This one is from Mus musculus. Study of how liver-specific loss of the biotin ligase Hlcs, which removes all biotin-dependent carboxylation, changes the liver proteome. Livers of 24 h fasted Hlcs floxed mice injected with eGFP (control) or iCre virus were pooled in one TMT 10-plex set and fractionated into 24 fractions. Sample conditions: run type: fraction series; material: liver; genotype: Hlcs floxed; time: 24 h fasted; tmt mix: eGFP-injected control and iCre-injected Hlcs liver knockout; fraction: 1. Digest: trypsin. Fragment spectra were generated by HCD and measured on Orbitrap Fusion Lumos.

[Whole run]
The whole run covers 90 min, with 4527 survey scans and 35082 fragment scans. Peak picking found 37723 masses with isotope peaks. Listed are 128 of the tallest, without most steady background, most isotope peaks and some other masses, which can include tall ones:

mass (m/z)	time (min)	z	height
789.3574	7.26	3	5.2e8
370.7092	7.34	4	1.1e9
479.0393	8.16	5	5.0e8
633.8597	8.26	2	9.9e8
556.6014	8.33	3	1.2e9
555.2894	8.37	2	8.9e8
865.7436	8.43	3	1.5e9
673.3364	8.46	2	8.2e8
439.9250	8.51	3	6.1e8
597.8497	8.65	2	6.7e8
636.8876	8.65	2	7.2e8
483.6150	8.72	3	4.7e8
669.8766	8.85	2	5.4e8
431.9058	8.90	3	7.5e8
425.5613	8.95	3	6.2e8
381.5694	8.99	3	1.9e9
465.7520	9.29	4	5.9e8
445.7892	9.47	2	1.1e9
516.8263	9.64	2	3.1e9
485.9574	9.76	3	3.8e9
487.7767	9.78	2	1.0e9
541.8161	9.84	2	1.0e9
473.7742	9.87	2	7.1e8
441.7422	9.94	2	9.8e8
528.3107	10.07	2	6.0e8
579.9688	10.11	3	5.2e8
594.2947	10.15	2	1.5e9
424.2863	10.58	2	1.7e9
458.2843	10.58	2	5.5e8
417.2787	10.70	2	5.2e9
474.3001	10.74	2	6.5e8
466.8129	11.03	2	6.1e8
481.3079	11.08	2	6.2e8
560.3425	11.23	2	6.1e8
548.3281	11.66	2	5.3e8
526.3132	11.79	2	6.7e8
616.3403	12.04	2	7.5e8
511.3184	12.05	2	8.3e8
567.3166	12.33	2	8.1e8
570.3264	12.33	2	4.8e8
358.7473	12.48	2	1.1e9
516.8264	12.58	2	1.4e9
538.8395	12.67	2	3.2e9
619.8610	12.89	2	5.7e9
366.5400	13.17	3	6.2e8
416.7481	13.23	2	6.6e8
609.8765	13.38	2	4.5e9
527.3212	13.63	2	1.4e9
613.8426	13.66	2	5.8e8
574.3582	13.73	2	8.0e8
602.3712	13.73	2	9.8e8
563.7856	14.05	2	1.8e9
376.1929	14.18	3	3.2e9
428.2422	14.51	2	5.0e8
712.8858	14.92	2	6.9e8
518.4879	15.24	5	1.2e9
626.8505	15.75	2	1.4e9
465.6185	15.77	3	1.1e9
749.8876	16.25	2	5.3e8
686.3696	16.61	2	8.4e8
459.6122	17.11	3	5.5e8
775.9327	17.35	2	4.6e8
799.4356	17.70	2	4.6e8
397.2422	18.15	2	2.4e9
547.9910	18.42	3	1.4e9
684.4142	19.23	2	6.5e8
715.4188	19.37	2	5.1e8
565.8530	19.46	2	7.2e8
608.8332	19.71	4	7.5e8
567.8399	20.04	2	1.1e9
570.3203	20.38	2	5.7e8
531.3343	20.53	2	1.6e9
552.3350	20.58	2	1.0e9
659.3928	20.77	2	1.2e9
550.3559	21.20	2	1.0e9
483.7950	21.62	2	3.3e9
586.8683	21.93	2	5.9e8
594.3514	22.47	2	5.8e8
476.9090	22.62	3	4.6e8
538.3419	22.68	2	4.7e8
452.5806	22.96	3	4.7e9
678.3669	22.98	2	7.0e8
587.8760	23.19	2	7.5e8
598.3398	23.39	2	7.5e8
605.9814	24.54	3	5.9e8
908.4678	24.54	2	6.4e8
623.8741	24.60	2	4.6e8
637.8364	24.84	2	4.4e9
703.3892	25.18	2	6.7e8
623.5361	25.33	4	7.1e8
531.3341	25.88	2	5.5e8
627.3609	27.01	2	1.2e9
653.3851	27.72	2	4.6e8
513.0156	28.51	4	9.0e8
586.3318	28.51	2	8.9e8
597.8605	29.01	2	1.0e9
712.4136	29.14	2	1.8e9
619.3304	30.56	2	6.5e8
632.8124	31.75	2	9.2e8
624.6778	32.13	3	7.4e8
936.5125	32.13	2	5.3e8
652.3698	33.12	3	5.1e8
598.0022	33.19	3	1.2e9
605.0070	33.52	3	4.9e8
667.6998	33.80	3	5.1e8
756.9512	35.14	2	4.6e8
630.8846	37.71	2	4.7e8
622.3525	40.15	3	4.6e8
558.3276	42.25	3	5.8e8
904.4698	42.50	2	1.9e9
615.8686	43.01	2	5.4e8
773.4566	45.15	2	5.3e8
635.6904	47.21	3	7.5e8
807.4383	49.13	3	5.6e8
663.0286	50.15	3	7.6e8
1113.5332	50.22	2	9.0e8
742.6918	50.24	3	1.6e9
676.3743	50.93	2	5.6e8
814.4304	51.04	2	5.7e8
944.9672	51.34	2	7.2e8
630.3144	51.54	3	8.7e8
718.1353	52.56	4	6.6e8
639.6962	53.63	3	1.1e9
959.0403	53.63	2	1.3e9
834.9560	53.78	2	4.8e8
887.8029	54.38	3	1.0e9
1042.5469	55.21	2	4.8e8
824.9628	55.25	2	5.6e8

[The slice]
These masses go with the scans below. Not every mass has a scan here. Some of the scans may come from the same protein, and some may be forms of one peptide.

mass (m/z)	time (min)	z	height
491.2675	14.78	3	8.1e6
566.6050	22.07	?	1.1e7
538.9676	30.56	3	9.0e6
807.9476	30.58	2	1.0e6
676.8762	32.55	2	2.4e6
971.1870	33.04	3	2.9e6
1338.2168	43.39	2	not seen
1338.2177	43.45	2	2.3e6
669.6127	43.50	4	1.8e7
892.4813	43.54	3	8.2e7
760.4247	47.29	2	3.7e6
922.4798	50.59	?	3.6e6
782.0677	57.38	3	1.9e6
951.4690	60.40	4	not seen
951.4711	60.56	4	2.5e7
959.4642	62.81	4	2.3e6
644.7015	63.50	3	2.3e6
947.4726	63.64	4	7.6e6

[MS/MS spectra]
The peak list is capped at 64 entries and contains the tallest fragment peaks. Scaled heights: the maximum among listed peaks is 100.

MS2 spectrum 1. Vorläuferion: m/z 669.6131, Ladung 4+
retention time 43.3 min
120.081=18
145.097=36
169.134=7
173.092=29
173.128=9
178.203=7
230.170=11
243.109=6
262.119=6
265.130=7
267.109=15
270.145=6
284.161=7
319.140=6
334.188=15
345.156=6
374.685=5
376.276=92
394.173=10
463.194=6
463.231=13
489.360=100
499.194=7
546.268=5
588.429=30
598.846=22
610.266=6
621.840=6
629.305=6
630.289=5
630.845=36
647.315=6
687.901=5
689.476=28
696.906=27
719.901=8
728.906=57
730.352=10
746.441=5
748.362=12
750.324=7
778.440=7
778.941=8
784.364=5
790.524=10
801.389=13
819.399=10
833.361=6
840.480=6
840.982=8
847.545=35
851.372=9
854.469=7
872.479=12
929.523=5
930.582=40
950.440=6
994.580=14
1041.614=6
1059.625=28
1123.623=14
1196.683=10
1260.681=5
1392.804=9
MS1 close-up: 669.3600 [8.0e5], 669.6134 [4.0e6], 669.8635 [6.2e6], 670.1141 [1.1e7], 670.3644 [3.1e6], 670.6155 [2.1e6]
Sequence: TAIGSFNGALSTVPVHEM(ox)GTTVIK(tmt)
Confidence in the match: high
Could also be: nothing close
Protein: Acetyl-CoA acetyltransferase, cytosolic (Acat2, Q8CAY6)
Fragment matches: y1 376.276, y2 489.360, y3 588.429, y4 689.476, y5 790.524, y6 847.545, y7 994.580, y8 1123.623, y9 1260.681, y9 2+ 630.845, y11 2+ 728.906, y12 2+ 778.440, y14 2+ 872.479, b2 173.092, b8 748.362, b9 819.399, y7-CH4SO 930.582, y8-CH4SO 1059.625, y9-CH4SO 1196.683, y9-CH4SO 2+ 598.846, y9-H2O 2+ 621.840, y11-CH4SO 1392.804, y11-CH4SO 2+ 696.906, y11-H2O 2+ 719.901, y12-CH4SO 2+ 746.441, y14-CH4SO 2+ 840.480, b8-H2O 730.352, b9-H2O 801.389, a2 145.097, internal NGA 243.109, internal FN 262.119, internal HE 267.109, internal FNG 319.140, internal PVH 334.188, internal PVHE 463.231, internal PVHEM(ox) 610.266, imm F 120.081, intact tag 230.170, y12 2+ 13C 778.941, y14-CH4SO 2+ 13C 840.982

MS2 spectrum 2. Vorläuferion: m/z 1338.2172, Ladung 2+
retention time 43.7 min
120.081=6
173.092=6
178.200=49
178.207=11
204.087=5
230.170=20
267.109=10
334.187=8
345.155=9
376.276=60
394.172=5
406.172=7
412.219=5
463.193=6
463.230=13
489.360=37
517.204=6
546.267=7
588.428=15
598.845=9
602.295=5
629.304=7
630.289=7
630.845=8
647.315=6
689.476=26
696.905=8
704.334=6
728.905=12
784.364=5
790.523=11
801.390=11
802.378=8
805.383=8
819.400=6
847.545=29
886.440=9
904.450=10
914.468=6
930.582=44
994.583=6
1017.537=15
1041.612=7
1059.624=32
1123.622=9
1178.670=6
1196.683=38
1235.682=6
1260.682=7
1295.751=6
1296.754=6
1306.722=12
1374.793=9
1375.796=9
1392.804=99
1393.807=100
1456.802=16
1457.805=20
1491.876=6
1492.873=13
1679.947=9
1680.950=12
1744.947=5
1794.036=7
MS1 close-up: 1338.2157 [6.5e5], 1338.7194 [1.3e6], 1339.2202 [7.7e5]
The same neutral mass as scan 1, in a different charge state and at about the same time. Recurring here: scan 1's y2, y3, y4, y5, y6, y7, y8 and y9.
Sequence: TAIGSFNGALSTVPVHEM(ox)GTTVIK(tmt)
Confidence in the match: high
Could also be: nothing close
Protein: Acetyl-CoA acetyltransferase, cytosolic (Acat2, Q8CAY6)
Fragment matches: y1 376.276, y2 489.360, y3 588.428, y4 689.476, y5 790.523, y6 847.545, y7 994.583, y8 1123.622, y9 1260.682, y11 1456.802, b2 173.092, b9 819.400, y7-CH4SO 930.582, y8-CH4SO 1059.624, y9-CH4SO 1196.683, y10-CH4SO 1295.751, y11-CH4SO 1392.804, y12-CH4SO 1491.876, y14-CH4SO 1679.947, b5-H2O 412.219, b9-H2O 801.390, b9-NH3 802.378, b10-H2O 914.468, internal PVH 334.187, internal GSFN 406.172, internal PVHE 463.230, imm F 120.081, intact tag 230.170, y10-CH4SO 13C 1296.754, y11-CH4SO 13C 1393.807, y11 13C 1457.805, y14-CH4SO 13C 1680.950

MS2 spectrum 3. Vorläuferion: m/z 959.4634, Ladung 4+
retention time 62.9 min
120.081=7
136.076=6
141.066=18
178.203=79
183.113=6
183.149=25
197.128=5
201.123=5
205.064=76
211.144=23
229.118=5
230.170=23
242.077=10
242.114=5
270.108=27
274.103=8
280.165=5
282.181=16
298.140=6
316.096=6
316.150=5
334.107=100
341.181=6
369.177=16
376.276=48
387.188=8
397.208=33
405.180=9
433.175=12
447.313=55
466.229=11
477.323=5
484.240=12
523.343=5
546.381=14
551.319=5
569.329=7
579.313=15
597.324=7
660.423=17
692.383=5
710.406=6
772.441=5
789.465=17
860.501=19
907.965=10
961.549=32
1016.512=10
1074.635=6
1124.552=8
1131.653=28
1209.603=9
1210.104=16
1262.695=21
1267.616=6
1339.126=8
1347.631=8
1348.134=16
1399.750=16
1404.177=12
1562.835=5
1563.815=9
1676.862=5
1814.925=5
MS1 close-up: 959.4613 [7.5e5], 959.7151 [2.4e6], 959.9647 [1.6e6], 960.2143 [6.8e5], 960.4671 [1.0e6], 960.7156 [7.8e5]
Sequence: M(ox)GEVPLADSILC(cam)DGLTDAFHNYHMGITAENVAK(tmt)
Confidence in the match: high
Could also be: nothing close
Protein: Acetyl-CoA acetyltransferase, cytosolic (Acat2, Q8CAY6)
Fragment matches: y1 376.276, y2 447.313, y3 546.381, y4 660.423, y5 789.465, y6 860.501, y7 961.549, y8 1074.635, y9 1131.653, y10 1262.695, y11 1399.750, y13 1676.862, y16 2+ 1016.512, y18 2+ 1124.552, y20 2+ 1209.603, b2 205.064, b3 334.107, b4 433.175, y5-NH3 772.441, b2-CH4SO 141.066, b3-CH4SO 270.108, b3-H2O 316.096, b4-CH4SO 369.177, b5-CH4SO 466.229, b6-CH4SO 579.313, a4 405.180, internal SI-H2O 183.113, internal PL-CO 183.149, internal VP 197.128, internal SI 201.123, internal PL 211.144, internal EV 229.118, internal ADS 274.103, internal PLA 282.181, internal DSI-H2O 298.140, internal DSI 316.150, internal LADS 387.188, internal PLAD 397.208, internal PLADS 484.240, internal PLADSI 597.324, imm F 120.081, imm Y 136.076, intact tag 230.170, y20 2+ 13C 1210.104

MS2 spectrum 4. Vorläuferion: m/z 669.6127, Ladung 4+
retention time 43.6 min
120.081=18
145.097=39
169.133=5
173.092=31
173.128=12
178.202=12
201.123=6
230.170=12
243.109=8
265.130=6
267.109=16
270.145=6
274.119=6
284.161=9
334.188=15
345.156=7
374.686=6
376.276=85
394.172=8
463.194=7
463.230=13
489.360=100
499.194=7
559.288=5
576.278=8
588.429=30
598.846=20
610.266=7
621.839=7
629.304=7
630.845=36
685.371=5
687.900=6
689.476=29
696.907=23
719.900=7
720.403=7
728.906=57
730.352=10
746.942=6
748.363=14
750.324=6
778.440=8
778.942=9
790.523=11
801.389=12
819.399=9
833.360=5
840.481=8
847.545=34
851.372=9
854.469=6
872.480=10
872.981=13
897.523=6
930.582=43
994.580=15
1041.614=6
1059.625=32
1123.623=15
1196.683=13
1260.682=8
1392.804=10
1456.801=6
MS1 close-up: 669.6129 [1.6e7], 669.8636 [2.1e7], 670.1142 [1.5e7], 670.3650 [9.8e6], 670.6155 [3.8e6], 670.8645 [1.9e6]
The same precursor as scan 1 and at about the same time. Recurring here: that scan's y6, y7, y8, y9, y9 2+, y11 2+, y12 2+ and y14 2+.
Sequence: TAIGSFNGALSTVPVHEM(ox)GTTVIK(tmt)
Confidence in the match: high
Could also be: nothing close
Protein: Acetyl-CoA acetyltransferase, cytosolic (Acat2, Q8CAY6)
Fragment matches: y1 376.276, y2 489.360, y3 588.429, y4 689.476, y5 790.523, y6 847.545, y7 994.580, y8 1123.623, y9 1260.682, y9 2+ 630.845, y11 1456.801, y11 2+ 728.906, y12 2+ 778.440, y14 2+ 872.480, b2 173.092, b8 748.363, b9 819.399, y7-CH4SO 930.582, y8-CH4SO 1059.625, y9-CH4SO 1196.683, y9-CH4SO 2+ 598.846, y9-H2O 2+ 621.839, y11-CH4SO 1392.804, y11-CH4SO 2+ 696.907, y11-H2O 2+ 719.900, y14-CH4SO 2+ 840.481, b6-H2O 559.288, b8-H2O 730.352, b9-H2O 801.389, a2 145.097, internal LS-CO 173.128, internal LS 201.123, internal NGA 243.109, internal HE 267.109, internal PVH 334.188, internal PVHE 463.230, internal PVHEM(ox) 610.266, imm F 120.081, intact tag 230.170, y11-H2O 2+ 13C 720.403, y12 2+ 13C 778.942, y14 2+ 13C 872.981

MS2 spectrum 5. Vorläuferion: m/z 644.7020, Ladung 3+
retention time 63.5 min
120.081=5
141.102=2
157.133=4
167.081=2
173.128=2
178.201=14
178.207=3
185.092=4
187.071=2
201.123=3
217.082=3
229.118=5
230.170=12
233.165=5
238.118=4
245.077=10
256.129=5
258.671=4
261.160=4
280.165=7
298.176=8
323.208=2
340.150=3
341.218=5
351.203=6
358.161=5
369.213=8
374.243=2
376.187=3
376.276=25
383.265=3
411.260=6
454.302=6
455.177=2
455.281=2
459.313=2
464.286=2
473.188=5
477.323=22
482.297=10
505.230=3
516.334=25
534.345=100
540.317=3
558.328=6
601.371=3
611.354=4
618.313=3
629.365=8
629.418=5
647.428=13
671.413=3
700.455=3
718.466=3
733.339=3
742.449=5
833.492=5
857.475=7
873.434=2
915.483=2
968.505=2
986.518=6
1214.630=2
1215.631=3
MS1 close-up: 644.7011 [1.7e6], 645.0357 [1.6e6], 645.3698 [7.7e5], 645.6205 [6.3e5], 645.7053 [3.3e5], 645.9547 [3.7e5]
Sequence: APSIIFIDELDAIGTK(tmt)
Confidence in the match: high
Could also be: nothing close
Protein: 26S proteasome regulatory subunit 6A (Psmc3, O88685)
Fragment matches: y1 376.276, y2 477.323, y3 534.345, y4 647.428, y5 718.466, y6 833.492, b3 256.129, b4 369.213, b5 482.297, b6 629.365, b7 742.449, b8 857.475, b9 986.518, b11 1214.630, y2-H2O 459.313, y3-H2O 516.334, y3-H2O 2+ 258.671, y4-H2O 629.418, y5-H2O 700.455, b3-H2O 238.118, b4-H2O 351.203, b5-H2O 464.286, b6-H2O 611.354, b9-H2O 968.505, a2 141.102, a4 341.218, a5 454.302, a6 601.371, internal PS-H2O 167.081, internal SI-CO 173.128, internal PS 185.092, internal DA 187.071, internal SI 201.123, internal DE-CO 217.082, internal ID 229.118, internal IF-CO 233.165, internal DE 245.077, internal IF 261.160, internal PSI-H2O 280.165, internal PSI 298.176, internal IDE-H2O 340.150, internal IDE 358.161, internal IIF 374.243, internal FID 376.187, internal PSII 411.260, internal DELD 473.188, internal FIDE 505.230, internal PSIIF 558.328, internal PSIIFI 671.413, imm F 120.081, intact tag 230.170

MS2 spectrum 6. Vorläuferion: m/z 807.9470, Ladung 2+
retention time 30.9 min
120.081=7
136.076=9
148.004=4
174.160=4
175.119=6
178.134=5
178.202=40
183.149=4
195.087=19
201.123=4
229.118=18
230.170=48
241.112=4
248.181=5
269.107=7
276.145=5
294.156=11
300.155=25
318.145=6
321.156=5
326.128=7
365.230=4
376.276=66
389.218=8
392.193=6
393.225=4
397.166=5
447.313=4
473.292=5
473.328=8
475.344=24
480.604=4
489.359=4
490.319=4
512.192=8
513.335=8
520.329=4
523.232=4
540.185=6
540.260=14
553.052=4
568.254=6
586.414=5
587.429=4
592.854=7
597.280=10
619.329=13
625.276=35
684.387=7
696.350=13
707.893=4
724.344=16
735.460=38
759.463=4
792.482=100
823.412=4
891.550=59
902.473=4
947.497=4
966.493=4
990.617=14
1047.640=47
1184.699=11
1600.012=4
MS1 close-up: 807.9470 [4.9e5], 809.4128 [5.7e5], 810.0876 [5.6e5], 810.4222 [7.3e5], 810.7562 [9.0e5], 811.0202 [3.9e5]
Sequence: IDAMHGVVGPYVK(tmt)
Confidence in the match: high
Could also be: nothing close
Protein: Phosphoglucomutase-1 (Pgm1, Q9D0F9)
Fragment matches: y1 376.276, y2 475.344, y4 735.460, y5 792.482, y6 891.550, y7 990.617, y8 1047.640, y9 1184.699, y9 2+ 592.854, b2 229.118, b3 300.155, b5 568.254, b6 625.276, b7 724.344, b8 823.412, a2 201.123, a5 540.260, a6 597.280, a7 696.350, internal HG 195.087, internal MH-CO 241.112, internal MH 269.107, internal HGV 294.156, internal GPY 318.145, internal MHG 326.128, internal HGVV 393.225, internal AMHG 397.166, imm Y 136.076, intact tag 230.170

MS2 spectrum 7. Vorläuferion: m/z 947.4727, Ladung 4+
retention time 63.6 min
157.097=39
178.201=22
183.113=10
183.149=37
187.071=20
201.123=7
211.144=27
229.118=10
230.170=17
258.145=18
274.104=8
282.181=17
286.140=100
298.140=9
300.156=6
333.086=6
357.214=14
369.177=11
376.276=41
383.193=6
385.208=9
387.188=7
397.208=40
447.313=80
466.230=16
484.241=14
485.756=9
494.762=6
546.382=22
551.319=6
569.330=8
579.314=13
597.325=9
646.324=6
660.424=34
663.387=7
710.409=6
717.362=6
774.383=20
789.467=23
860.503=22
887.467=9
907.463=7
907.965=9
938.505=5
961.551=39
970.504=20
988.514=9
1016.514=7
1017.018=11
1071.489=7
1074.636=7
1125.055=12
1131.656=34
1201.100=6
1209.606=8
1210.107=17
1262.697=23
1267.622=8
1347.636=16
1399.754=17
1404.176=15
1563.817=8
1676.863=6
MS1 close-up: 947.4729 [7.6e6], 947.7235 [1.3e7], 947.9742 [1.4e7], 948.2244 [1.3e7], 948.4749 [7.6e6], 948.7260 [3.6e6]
Sequence: VGEVPLADSILC(cam)DGLTDAFHNYHMGITAENVAK(tmt)
Confidence in the match: high
Could also be: nothing close
Protein: a variant or close relative of Acetyl-CoA acetyltransferase, cytosolic (Acat2, Q8CAY6)
Fragment matches: y1 376.276, y2 447.313, y3 546.382, y4 660.424, y5 789.467, y6 860.503, y7 961.551, y8 1074.636, y9 1131.656, y10 1262.697, y11 1399.754, y13 1676.863, y14 2+ 907.463, y16 2+ 1016.514, y20 2+ 1209.606, b2 157.097, b3 286.140, b4 385.208, y20-NH3 2+ 1201.100, a3 258.145, a4 357.214, internal SI-H2O 183.113, internal PL-CO 183.149, internal GE 187.071, internal SI 201.123, internal PL 211.144, internal EV 229.118, internal ADS 274.104, internal PLA 282.181, internal LAD 300.156, internal C(cam)DG 333.086, internal GEVP 383.193, internal LADS 387.188, internal PLAD 397.208, internal PLADS 484.241, internal PLADSI 597.325, intact tag 230.170, y14 2+ 13C 907.965, y16 2+ 13C 1017.018, y20 2+ 13C 1210.107

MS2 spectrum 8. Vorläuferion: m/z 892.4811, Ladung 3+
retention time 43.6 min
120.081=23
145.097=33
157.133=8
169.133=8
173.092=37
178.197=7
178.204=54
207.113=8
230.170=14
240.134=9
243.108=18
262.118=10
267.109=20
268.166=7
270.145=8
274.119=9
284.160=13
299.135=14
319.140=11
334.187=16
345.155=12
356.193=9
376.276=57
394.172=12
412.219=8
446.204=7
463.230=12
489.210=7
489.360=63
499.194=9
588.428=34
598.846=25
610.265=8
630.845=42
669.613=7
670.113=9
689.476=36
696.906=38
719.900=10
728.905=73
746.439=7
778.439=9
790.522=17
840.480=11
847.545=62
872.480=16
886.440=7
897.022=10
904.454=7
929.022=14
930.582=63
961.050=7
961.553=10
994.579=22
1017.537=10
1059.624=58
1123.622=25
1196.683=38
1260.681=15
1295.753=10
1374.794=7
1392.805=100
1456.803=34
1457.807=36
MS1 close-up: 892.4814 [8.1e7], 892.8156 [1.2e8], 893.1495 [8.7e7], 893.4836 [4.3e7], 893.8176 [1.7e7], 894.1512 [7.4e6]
The same neutral mass as scan 4, at another charge and at about the same time. Recurring here: that scan's y7, y8, y9, y9 2+, y11, y11 2+, y12 2+ and y14 2+.
Sequence: TAIGSFNGALSTVPVHEM(ox)GTTVIK(tmt)
Confidence in the match: high
Could also be: nothing close
Protein: Acetyl-CoA acetyltransferase, cytosolic (Acat2, Q8CAY6)
Fragment matches: y1 376.276, y2 489.360, y3 588.428, y4 689.476, y5 790.522, y6 847.545, y7 994.579, y8 1123.622, y9 1260.681, y9 2+ 630.845, y11 1456.803, y11 2+ 728.905, y12 2+ 778.439, y14 2+ 872.480, y15 2+ 929.022, b2 173.092, y7-CH4SO 930.582, y8-CH4SO 1059.624, y9-CH4SO 1196.683, y9-CH4SO 2+ 598.846, y10-CH4SO 1295.753, y11-CH4SO 1392.805, y11-CH4SO 2+ 696.906, y11-H2O 2+ 719.900, y12-CH4SO 2+ 746.439, y14-CH4SO 2+ 840.480, y15-CH4SO 2+ 897.022, b3-H2O 268.166, b5-H2O 412.219, a2 145.097, internal NGA 243.108, internal FN 262.118, internal HE 267.109, internal FNG 319.140, internal PVH 334.187, internal NGAL 356.193, internal PVHE 463.230, internal PVHEM(ox) 610.265, imm F 120.081, intact tag 230.170, y11 13C 1457.807

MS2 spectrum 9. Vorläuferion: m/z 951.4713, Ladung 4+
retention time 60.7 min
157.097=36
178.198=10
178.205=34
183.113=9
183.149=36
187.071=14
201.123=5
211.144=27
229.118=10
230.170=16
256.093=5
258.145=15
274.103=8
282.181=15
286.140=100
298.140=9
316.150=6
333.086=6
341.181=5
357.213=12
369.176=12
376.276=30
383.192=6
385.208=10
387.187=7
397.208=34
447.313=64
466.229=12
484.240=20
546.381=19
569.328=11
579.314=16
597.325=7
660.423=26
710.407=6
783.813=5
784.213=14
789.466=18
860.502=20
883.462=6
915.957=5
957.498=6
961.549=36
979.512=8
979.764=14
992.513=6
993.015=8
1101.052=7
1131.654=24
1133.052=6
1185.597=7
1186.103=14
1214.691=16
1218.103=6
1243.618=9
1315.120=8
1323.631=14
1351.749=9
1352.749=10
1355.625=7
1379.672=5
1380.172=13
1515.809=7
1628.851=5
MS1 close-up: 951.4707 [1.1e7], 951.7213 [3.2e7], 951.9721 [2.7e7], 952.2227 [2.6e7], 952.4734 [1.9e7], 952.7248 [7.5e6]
Compared with scan 7, this peptide measures about 15.99 Da heavier. The peaks in common include that scan's y1, y2, y3, y4, y5, y6, y7 and y9.
Sequence: VGEVPLADSILC(cam)DGLTDAFHNYHM(ox)GITAENVAK(tmt)
Confidence in the match: medium
Could also be: VGEVP(ox)LADSILC(cam)DGLTDAFHNYHMGITAENVAK(tmt) - very low
The fragments leave the site open.
Protein: a variant or close relative of Acetyl-CoA acetyltransferase, cytosolic (Acat2, Q8CAY6)
Fragment matches (top candidate): y1 376.276, y2 447.313, y3 546.381, y4 660.423, y5 789.466, y6 860.502, y7 961.549, y9 1131.654, b2 157.097, b3 286.140, b4 385.208, y10-CH4SO 1214.691, y11-CH4SO 1351.749, y13-CH4SO 1628.851, a3 258.145, a4 357.213, internal SI-H2O 183.113, internal PL-CO 183.149, internal GE 187.071, internal SI 201.123, internal PL 211.144, internal EV 229.118, internal ADS-H2O 256.093, internal ADS 274.103, internal PLA 282.181, internal DSI-H2O 298.140, internal DSI 316.150, internal C(cam)DG 333.086, internal GEVP 383.192, internal LADS 387.187, internal PLAD 397.208, internal PLADS 484.240, internal PLADSI 597.325, intact tag 230.170, y11-CH4SO 13C 1352.749

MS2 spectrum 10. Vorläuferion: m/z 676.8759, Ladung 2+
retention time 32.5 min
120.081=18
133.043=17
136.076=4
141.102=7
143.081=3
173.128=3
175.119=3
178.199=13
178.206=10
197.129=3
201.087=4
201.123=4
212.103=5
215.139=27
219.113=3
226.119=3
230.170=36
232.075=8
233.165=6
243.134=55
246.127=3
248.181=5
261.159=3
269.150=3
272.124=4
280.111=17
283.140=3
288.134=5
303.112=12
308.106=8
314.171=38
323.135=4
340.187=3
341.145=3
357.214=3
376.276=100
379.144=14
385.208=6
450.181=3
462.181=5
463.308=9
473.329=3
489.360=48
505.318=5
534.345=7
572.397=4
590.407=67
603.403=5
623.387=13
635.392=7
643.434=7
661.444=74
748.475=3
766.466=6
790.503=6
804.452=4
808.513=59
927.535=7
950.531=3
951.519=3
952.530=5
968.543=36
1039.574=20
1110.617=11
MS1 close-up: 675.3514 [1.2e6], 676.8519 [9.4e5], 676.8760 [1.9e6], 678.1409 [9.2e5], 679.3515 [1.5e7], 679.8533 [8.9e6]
Sequence: IEAAC(cam)FATIK(tmt)
Confidence in the match: high
Could also be: nothing close
Protein: Isocitrate dehydrogenase [NAD] subunit alpha, mitochondrial (Idh3a, Q9D6R2)
Fragment matches: y1 376.276, y2 489.360, y3 590.407, y4 661.444, y5 808.513, y6 968.543, y7 1039.574, y8 1110.617, b2 243.134, b3 314.171, b4 385.208, y3-H2O 572.397, y4-H2O 643.434, y5-H2O 790.503, y6-H2O 950.531, y6-NH3 951.519, a2 215.139, a4 357.214, internal AA 143.081, internal EA 201.087, internal FA 219.113, internal AC(cam) 232.075, internal EAA 272.124, internal C(cam)F-CO 280.111, internal AAC(cam) 303.112, internal C(cam)F 308.106, internal AC(cam)F 379.144, internal AAC(cam)F 450.181, imm F 120.081, imm C(cam) 133.043, intact tag 230.170

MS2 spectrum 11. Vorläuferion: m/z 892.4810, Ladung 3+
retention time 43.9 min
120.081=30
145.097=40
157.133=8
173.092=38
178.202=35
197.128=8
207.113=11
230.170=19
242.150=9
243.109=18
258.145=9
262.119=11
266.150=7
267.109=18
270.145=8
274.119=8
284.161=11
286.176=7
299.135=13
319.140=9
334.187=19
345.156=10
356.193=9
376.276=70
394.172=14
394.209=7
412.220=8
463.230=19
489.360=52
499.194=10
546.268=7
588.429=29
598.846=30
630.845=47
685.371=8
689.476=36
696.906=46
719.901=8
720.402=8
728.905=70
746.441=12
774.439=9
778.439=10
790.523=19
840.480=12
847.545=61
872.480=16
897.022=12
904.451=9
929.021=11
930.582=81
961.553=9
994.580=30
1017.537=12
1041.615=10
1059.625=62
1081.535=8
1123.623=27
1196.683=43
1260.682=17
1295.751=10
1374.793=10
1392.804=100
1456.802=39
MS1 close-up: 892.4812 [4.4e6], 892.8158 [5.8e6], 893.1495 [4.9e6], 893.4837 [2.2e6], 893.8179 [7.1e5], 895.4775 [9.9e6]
Same precursor as scan 8 and at about the same time. Recurring here: that scan's y8, y9, y9 2+, y11, y11 2+, y12 2+, y14 2+ and y15 2+.
Sequence: TAIGSFNGALSTVPVHEM(ox)GTTVIK(tmt)
Confidence in the match: high
Could also be: nothing close
Protein: Acetyl-CoA acetyltransferase, cytosolic (Acat2, Q8CAY6)
Fragment matches: y1 376.276, y2 489.360, y3 588.429, y4 689.476, y5 790.523, y6 847.545, y7 994.580, y8 1123.623, y9 1260.682, y9 2+ 630.845, y11 1456.802, y11 2+ 728.905, y12 2+ 778.439, y14 2+ 872.480, y15 2+ 929.021, b2 173.092, b3 286.176, y7-CH4SO 930.582, y8-CH4SO 1059.625, y9-CH4SO 1196.683, y9-CH4SO 2+ 598.846, y10-CH4SO 1295.751, y11-CH4SO 1392.804, y11-CH4SO 2+ 696.906, y11-H2O 2+ 719.901, y12-CH4SO 2+ 746.441, y14-CH4SO 2+ 840.480, y15-CH4SO 2+ 897.022, b5-H2O 412.220, a2 145.097, internal VP 197.128, internal AIG 242.150, internal NGA 243.109, internal IGS 258.145, internal FN 262.119, internal HE 267.109, internal FNG 319.140, internal PVH 334.187, internal NGAL 356.193, internal PVHE 463.230, imm F 120.081, intact tag 230.170, y11-H2O 2+ 13C 720.402

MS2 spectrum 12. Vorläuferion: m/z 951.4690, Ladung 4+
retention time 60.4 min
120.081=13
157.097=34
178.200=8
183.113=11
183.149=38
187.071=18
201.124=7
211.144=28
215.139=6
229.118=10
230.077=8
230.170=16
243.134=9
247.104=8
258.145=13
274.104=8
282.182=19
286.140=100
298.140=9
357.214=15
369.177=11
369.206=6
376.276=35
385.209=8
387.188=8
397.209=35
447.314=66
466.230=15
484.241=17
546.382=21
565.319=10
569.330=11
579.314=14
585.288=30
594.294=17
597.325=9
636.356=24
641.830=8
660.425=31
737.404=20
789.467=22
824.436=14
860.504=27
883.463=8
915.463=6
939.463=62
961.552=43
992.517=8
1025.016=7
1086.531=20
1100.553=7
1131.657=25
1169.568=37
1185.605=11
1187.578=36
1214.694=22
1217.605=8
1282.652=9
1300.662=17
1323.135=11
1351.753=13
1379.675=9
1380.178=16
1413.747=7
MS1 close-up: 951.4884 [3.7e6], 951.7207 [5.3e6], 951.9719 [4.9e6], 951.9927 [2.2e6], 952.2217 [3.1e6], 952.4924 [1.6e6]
Compared with scan 7, the neutral mass is about 15.99 Da heavier. Shared peaks include scan 7's y1, y2, y3, y4, y5, y6, y7 and y9. Shifted by that mass, divided by the ion's charge: scan 7's y14 2+ to 915.463, y20 2+ to 1217.605.
Sequence: VGEVPLADSILC(cam)DGLTDAFHNYHM(ox)GITAENVAK(tmt)
Confidence in the match: fairly high
Could also be: nothing close
Protein: a variant or close relative of Acetyl-CoA acetyltransferase, cytosolic (Acat2, Q8CAY6)
Fragment matches: y1 376.276, y2 447.314, y3 546.382, y4 660.425, y5 789.467, y6 860.504, y7 961.552, y9 1131.657, y14 2+ 915.463, y20 2+ 1217.605, b2 157.097, b3 286.140, b4 385.209, y10-CH4SO 1214.694, y11-CH4SO 1351.753, y14-CH4SO 2+ 883.463, y20-CH4SO 2+ 1185.605, a3 258.145, a4 357.214, internal ADS 274.104, internal PLA 282.182, internal LADS 387.188, internal PLAD 397.209, internal PLADS 484.241, internal PLADSI 597.325, imm F 120.081, intact tag 230.170

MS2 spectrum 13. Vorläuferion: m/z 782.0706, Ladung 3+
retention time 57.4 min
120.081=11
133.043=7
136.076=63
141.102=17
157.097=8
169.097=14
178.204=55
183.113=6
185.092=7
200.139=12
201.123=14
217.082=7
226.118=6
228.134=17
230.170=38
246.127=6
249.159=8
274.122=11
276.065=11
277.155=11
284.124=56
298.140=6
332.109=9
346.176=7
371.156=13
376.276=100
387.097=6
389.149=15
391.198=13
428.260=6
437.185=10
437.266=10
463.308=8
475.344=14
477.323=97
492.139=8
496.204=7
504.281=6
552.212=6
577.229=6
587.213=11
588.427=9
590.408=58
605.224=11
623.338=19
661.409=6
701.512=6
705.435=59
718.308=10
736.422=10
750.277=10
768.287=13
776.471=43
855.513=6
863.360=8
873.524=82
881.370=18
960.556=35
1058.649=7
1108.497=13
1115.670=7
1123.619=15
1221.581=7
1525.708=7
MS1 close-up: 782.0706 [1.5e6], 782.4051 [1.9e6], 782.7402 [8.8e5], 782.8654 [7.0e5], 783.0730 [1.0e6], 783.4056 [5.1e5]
Sequence: ISEDC(cam)LYLNIYSPADLTK(tmt)
Confidence in the match: high
Could also be: nothing close
Protein: Carboxylesterase 1C (Ces1c, P23953)
Fragment matches: y1 376.276, y2 477.323, y3 590.408, y4 705.435, y5 776.471, y6 873.524, y6 2+ 437.266, y7 960.556, y8 1123.619, b2 201.123, b5 605.224, b6 718.308, b7 881.370, b9 1108.497, b10 1221.581, y6-H2O 855.513, y6-H2O 2+ 428.260, b2-H2O 183.113, b5-H2O 587.213, b7-H2O 863.360, a5 577.229, internal PA-CO 141.102, internal SP-CO 157.097, internal PA 169.097, internal SP 185.092, internal LN-CO 200.139, internal SE 217.082, internal LN 228.134, internal C(cam)L-CO 246.127, internal LY-CO 249.159, internal C(cam)L 274.122, internal DC(cam) 276.065, internal LY 277.155, internal PAD 284.124, internal SED 332.109, internal SPAD 371.156, internal DC(cam)L 389.149, internal YLN 391.198, internal C(cam)LY 437.185, internal SEDC(cam) 492.139, internal LYLN 504.281, internal DC(cam)LY 552.212, imm C(cam) 133.043, imm Y 136.076, intact tag 230.170

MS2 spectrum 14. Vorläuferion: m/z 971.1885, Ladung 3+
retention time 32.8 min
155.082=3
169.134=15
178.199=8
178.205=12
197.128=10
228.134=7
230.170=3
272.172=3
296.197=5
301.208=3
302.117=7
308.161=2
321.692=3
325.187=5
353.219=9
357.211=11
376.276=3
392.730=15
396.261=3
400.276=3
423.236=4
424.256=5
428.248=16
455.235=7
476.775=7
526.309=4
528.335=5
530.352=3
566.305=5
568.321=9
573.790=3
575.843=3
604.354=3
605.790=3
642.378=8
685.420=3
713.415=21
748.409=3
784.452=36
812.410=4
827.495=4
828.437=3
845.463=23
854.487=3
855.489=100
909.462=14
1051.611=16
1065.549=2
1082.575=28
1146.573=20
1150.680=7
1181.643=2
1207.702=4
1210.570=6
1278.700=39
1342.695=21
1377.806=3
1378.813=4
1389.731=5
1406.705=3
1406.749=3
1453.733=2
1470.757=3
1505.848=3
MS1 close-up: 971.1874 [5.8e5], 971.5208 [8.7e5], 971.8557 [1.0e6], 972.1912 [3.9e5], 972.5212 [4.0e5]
Sequence: (tmt)-AVQGGAAAPVVGAVQPVPGM(ox)PPM(ox)PQAPR
Confidence in the match: high
Could also be: nothing close
Protein: U1 small nuclear ribonucleoprotein A (Snrpa, Q62189)
Fragment matches: y2 272.172, y5 568.321, y7 812.410, y8 909.462, y8 2+ 455.235, y11 1210.570, y11 2+ 605.790, y13 1406.705, b1 301.208, b2 400.276, b3 528.335, b5 642.378, b6 713.415, b7 784.452, b8 855.489, b10 1051.611, b11 1150.680, b12 1207.702, b14 1377.806, y7-CH4SO 748.409, y8-CH4SO 845.463, y8-CH4SO 2+ 423.236, y11-CH4SO 1146.573, y11-CH4SO 2+ 573.790, y13-CH4SO 1342.695, y14-CH4SO 1470.757, a6 685.420, a8 827.495, internal PG 155.082, internal PV-CO 169.134, internal PV 197.128, internal VQ 228.134, internal PVV 296.197, internal PGM(ox) 302.117, internal VQP 325.187, internal PVVG 353.219, internal VQPV 424.256, intact tag 230.170, b14 13C 1378.813

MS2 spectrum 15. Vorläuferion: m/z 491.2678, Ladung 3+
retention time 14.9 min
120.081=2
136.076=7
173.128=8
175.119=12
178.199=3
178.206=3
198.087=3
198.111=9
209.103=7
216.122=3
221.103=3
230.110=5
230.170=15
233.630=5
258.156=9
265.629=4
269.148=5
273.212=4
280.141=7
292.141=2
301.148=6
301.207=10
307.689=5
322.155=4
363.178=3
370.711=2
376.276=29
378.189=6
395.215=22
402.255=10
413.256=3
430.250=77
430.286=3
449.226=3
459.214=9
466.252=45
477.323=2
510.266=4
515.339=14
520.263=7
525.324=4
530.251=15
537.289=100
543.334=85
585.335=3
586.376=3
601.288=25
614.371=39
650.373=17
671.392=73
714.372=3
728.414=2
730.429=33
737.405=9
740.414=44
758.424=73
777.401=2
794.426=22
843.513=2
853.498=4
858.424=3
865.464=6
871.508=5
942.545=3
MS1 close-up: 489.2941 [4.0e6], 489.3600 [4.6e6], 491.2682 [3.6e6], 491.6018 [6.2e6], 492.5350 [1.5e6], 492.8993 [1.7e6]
Sequence: (tmt)-AEIAGSIAAHM(ox)R
Confidence in the match: high
Could also be: nothing close
Protein: Protein SCO1 homolog, mitochondrial (Sco1, Q5SUC9)
Fragment matches: y1 175.119, y2 322.155, y3 459.214, y3 2+ 230.110, y4 530.251, y4 2+ 265.629, y5 601.288, y5 2+ 301.148, y6 714.372, y8 858.424, b1 301.207, b2 430.250, b3 543.334, b4 614.371, b5 671.392, b6 758.424, b7 871.508, b8 942.545, y2-CH4SO 258.156, y3-CH4SO 395.215, y3-CH4SO 2+ 198.111, y4-CH4SO 466.252, y4-CH4SO 2+ 233.630, y5-CH4SO 537.289, y5-CH4SO 2+ 269.148, y6-CH4SO 650.373, y7-CH4SO 737.405, y8-CH4SO 794.426, y9-CH4SO 865.464, b3-H2O 525.324, b6-H2O 740.414, b7-H2O 853.498, a1 273.212, a2 402.255, a3 515.339, a4 586.376, a6 730.429, a7 843.513, internal AH 209.103, internal AAH 280.141, intact tag 230.170

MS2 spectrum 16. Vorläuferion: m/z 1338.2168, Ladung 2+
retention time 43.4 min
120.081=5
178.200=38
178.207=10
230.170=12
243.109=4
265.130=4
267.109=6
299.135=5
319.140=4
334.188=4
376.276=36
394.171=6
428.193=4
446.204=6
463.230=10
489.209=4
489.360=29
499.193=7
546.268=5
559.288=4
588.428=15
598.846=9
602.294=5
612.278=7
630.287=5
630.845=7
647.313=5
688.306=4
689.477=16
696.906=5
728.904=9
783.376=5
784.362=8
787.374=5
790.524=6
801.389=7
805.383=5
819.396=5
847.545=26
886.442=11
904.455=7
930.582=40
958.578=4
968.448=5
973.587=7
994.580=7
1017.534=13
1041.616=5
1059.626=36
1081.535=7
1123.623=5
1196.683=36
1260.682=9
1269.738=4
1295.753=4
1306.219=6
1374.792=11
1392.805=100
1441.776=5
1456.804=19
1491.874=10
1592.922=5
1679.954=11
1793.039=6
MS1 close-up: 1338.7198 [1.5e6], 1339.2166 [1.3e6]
Same precursor as scan 2 and at about the same time. The peaks in common include scan 2's y3, y4, y5, y6, y7, y8, y9 and y11.
Sequence: TAIGSFNGALSTVPVHEM(ox)GTTVIK(tmt)
Confidence in the match: fairly high
Could also be: nothing close
Protein: Acetyl-CoA acetyltransferase, cytosolic (Acat2, Q8CAY6)
Fragment matches: y1 376.276, y2 489.360, y3 588.428, y4 689.477, y5 790.524, y6 847.545, y7 994.580, y8 1123.623, y9 1260.682, y11 1456.804, b9 819.396, y7-CH4SO 930.582, y8-CH4SO 1059.626, y9-CH4SO 1196.683, y10-CH4SO 1295.753, y11-CH4SO 1392.805, y12-CH4SO 1491.874, y13-CH4SO 1592.922, y14-CH4SO 1679.954, y15-CH4SO 1793.039, b6-H2O 559.288, b9-H2O 801.389, parent-CH4SO 2+ 1306.219, internal NGA 243.109, internal FNG 319.140, internal PVH 334.188, internal PVHE 463.230, imm F 120.081, intact tag 230.170

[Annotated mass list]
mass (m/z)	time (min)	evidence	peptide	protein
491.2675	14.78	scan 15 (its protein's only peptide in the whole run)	(tmt)-AEIAGSIAAHM(ox)R	Sco1 (rests on one peptide)
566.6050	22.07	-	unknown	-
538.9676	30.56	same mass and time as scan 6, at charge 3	IDAMHGVVGPYVK(tmt)	Pgm1
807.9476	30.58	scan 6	IDAMHGVVGPYVK(tmt)	Pgm1
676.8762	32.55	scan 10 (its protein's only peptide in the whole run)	IEAAC(cam)FATIK(tmt)	Idh3a (rests on one peptide)
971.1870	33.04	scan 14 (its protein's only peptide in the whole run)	(tmt)-AVQGGAAAPVVGAVQPVPGM(ox)PPM(ox)PQAPR	Snrpa (rests on one peptide)
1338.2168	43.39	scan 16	TAIGSFNGALSTVPVHEM(ox)GTTVIK(tmt)	Acat2
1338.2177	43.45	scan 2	TAIGSFNGALSTVPVHEM(ox)GTTVIK(tmt)	Acat2
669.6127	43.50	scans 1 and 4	TAIGSFNGALSTVPVHEM(ox)GTTVIK(tmt)	Acat2
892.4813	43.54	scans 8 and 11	TAIGSFNGALSTVPVHEM(ox)GTTVIK(tmt)	Acat2
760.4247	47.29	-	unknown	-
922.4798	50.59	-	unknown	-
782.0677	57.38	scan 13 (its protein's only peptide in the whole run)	ISEDC(cam)LYLNIYSPADLTK(tmt)	Ces1c (rests on one peptide)
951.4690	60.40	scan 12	VGEVPLADSILC(cam)DGLTDAFHNYHM(ox)GITAENVAK(tmt)	a variant or close relative of Acat2
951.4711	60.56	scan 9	VGEVPLADSILC(cam)DGLTDAFHNYHM(ox)GITAENVAK(tmt) (site uncertain)	a variant or close relative of Acat2
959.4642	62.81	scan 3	M(ox)GEVPLADSILC(cam)DGLTDAFHNYHMGITAENVAK(tmt)	Acat2
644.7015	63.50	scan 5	APSIIFIDELDAIGTK(tmt)	Psmc3
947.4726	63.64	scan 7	VGEVPLADSILC(cam)DGLTDAFHNYHMGITAENVAK(tmt)	a variant or close relative of Acat2

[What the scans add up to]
- Scans 1, 2, 3, 4, 7, 8, 9, 11, 12 and 16: 3 peptides of Acetyl-CoA acetyltransferase, cytosolic (Acat2, Q8CAY6) or of its close relatives.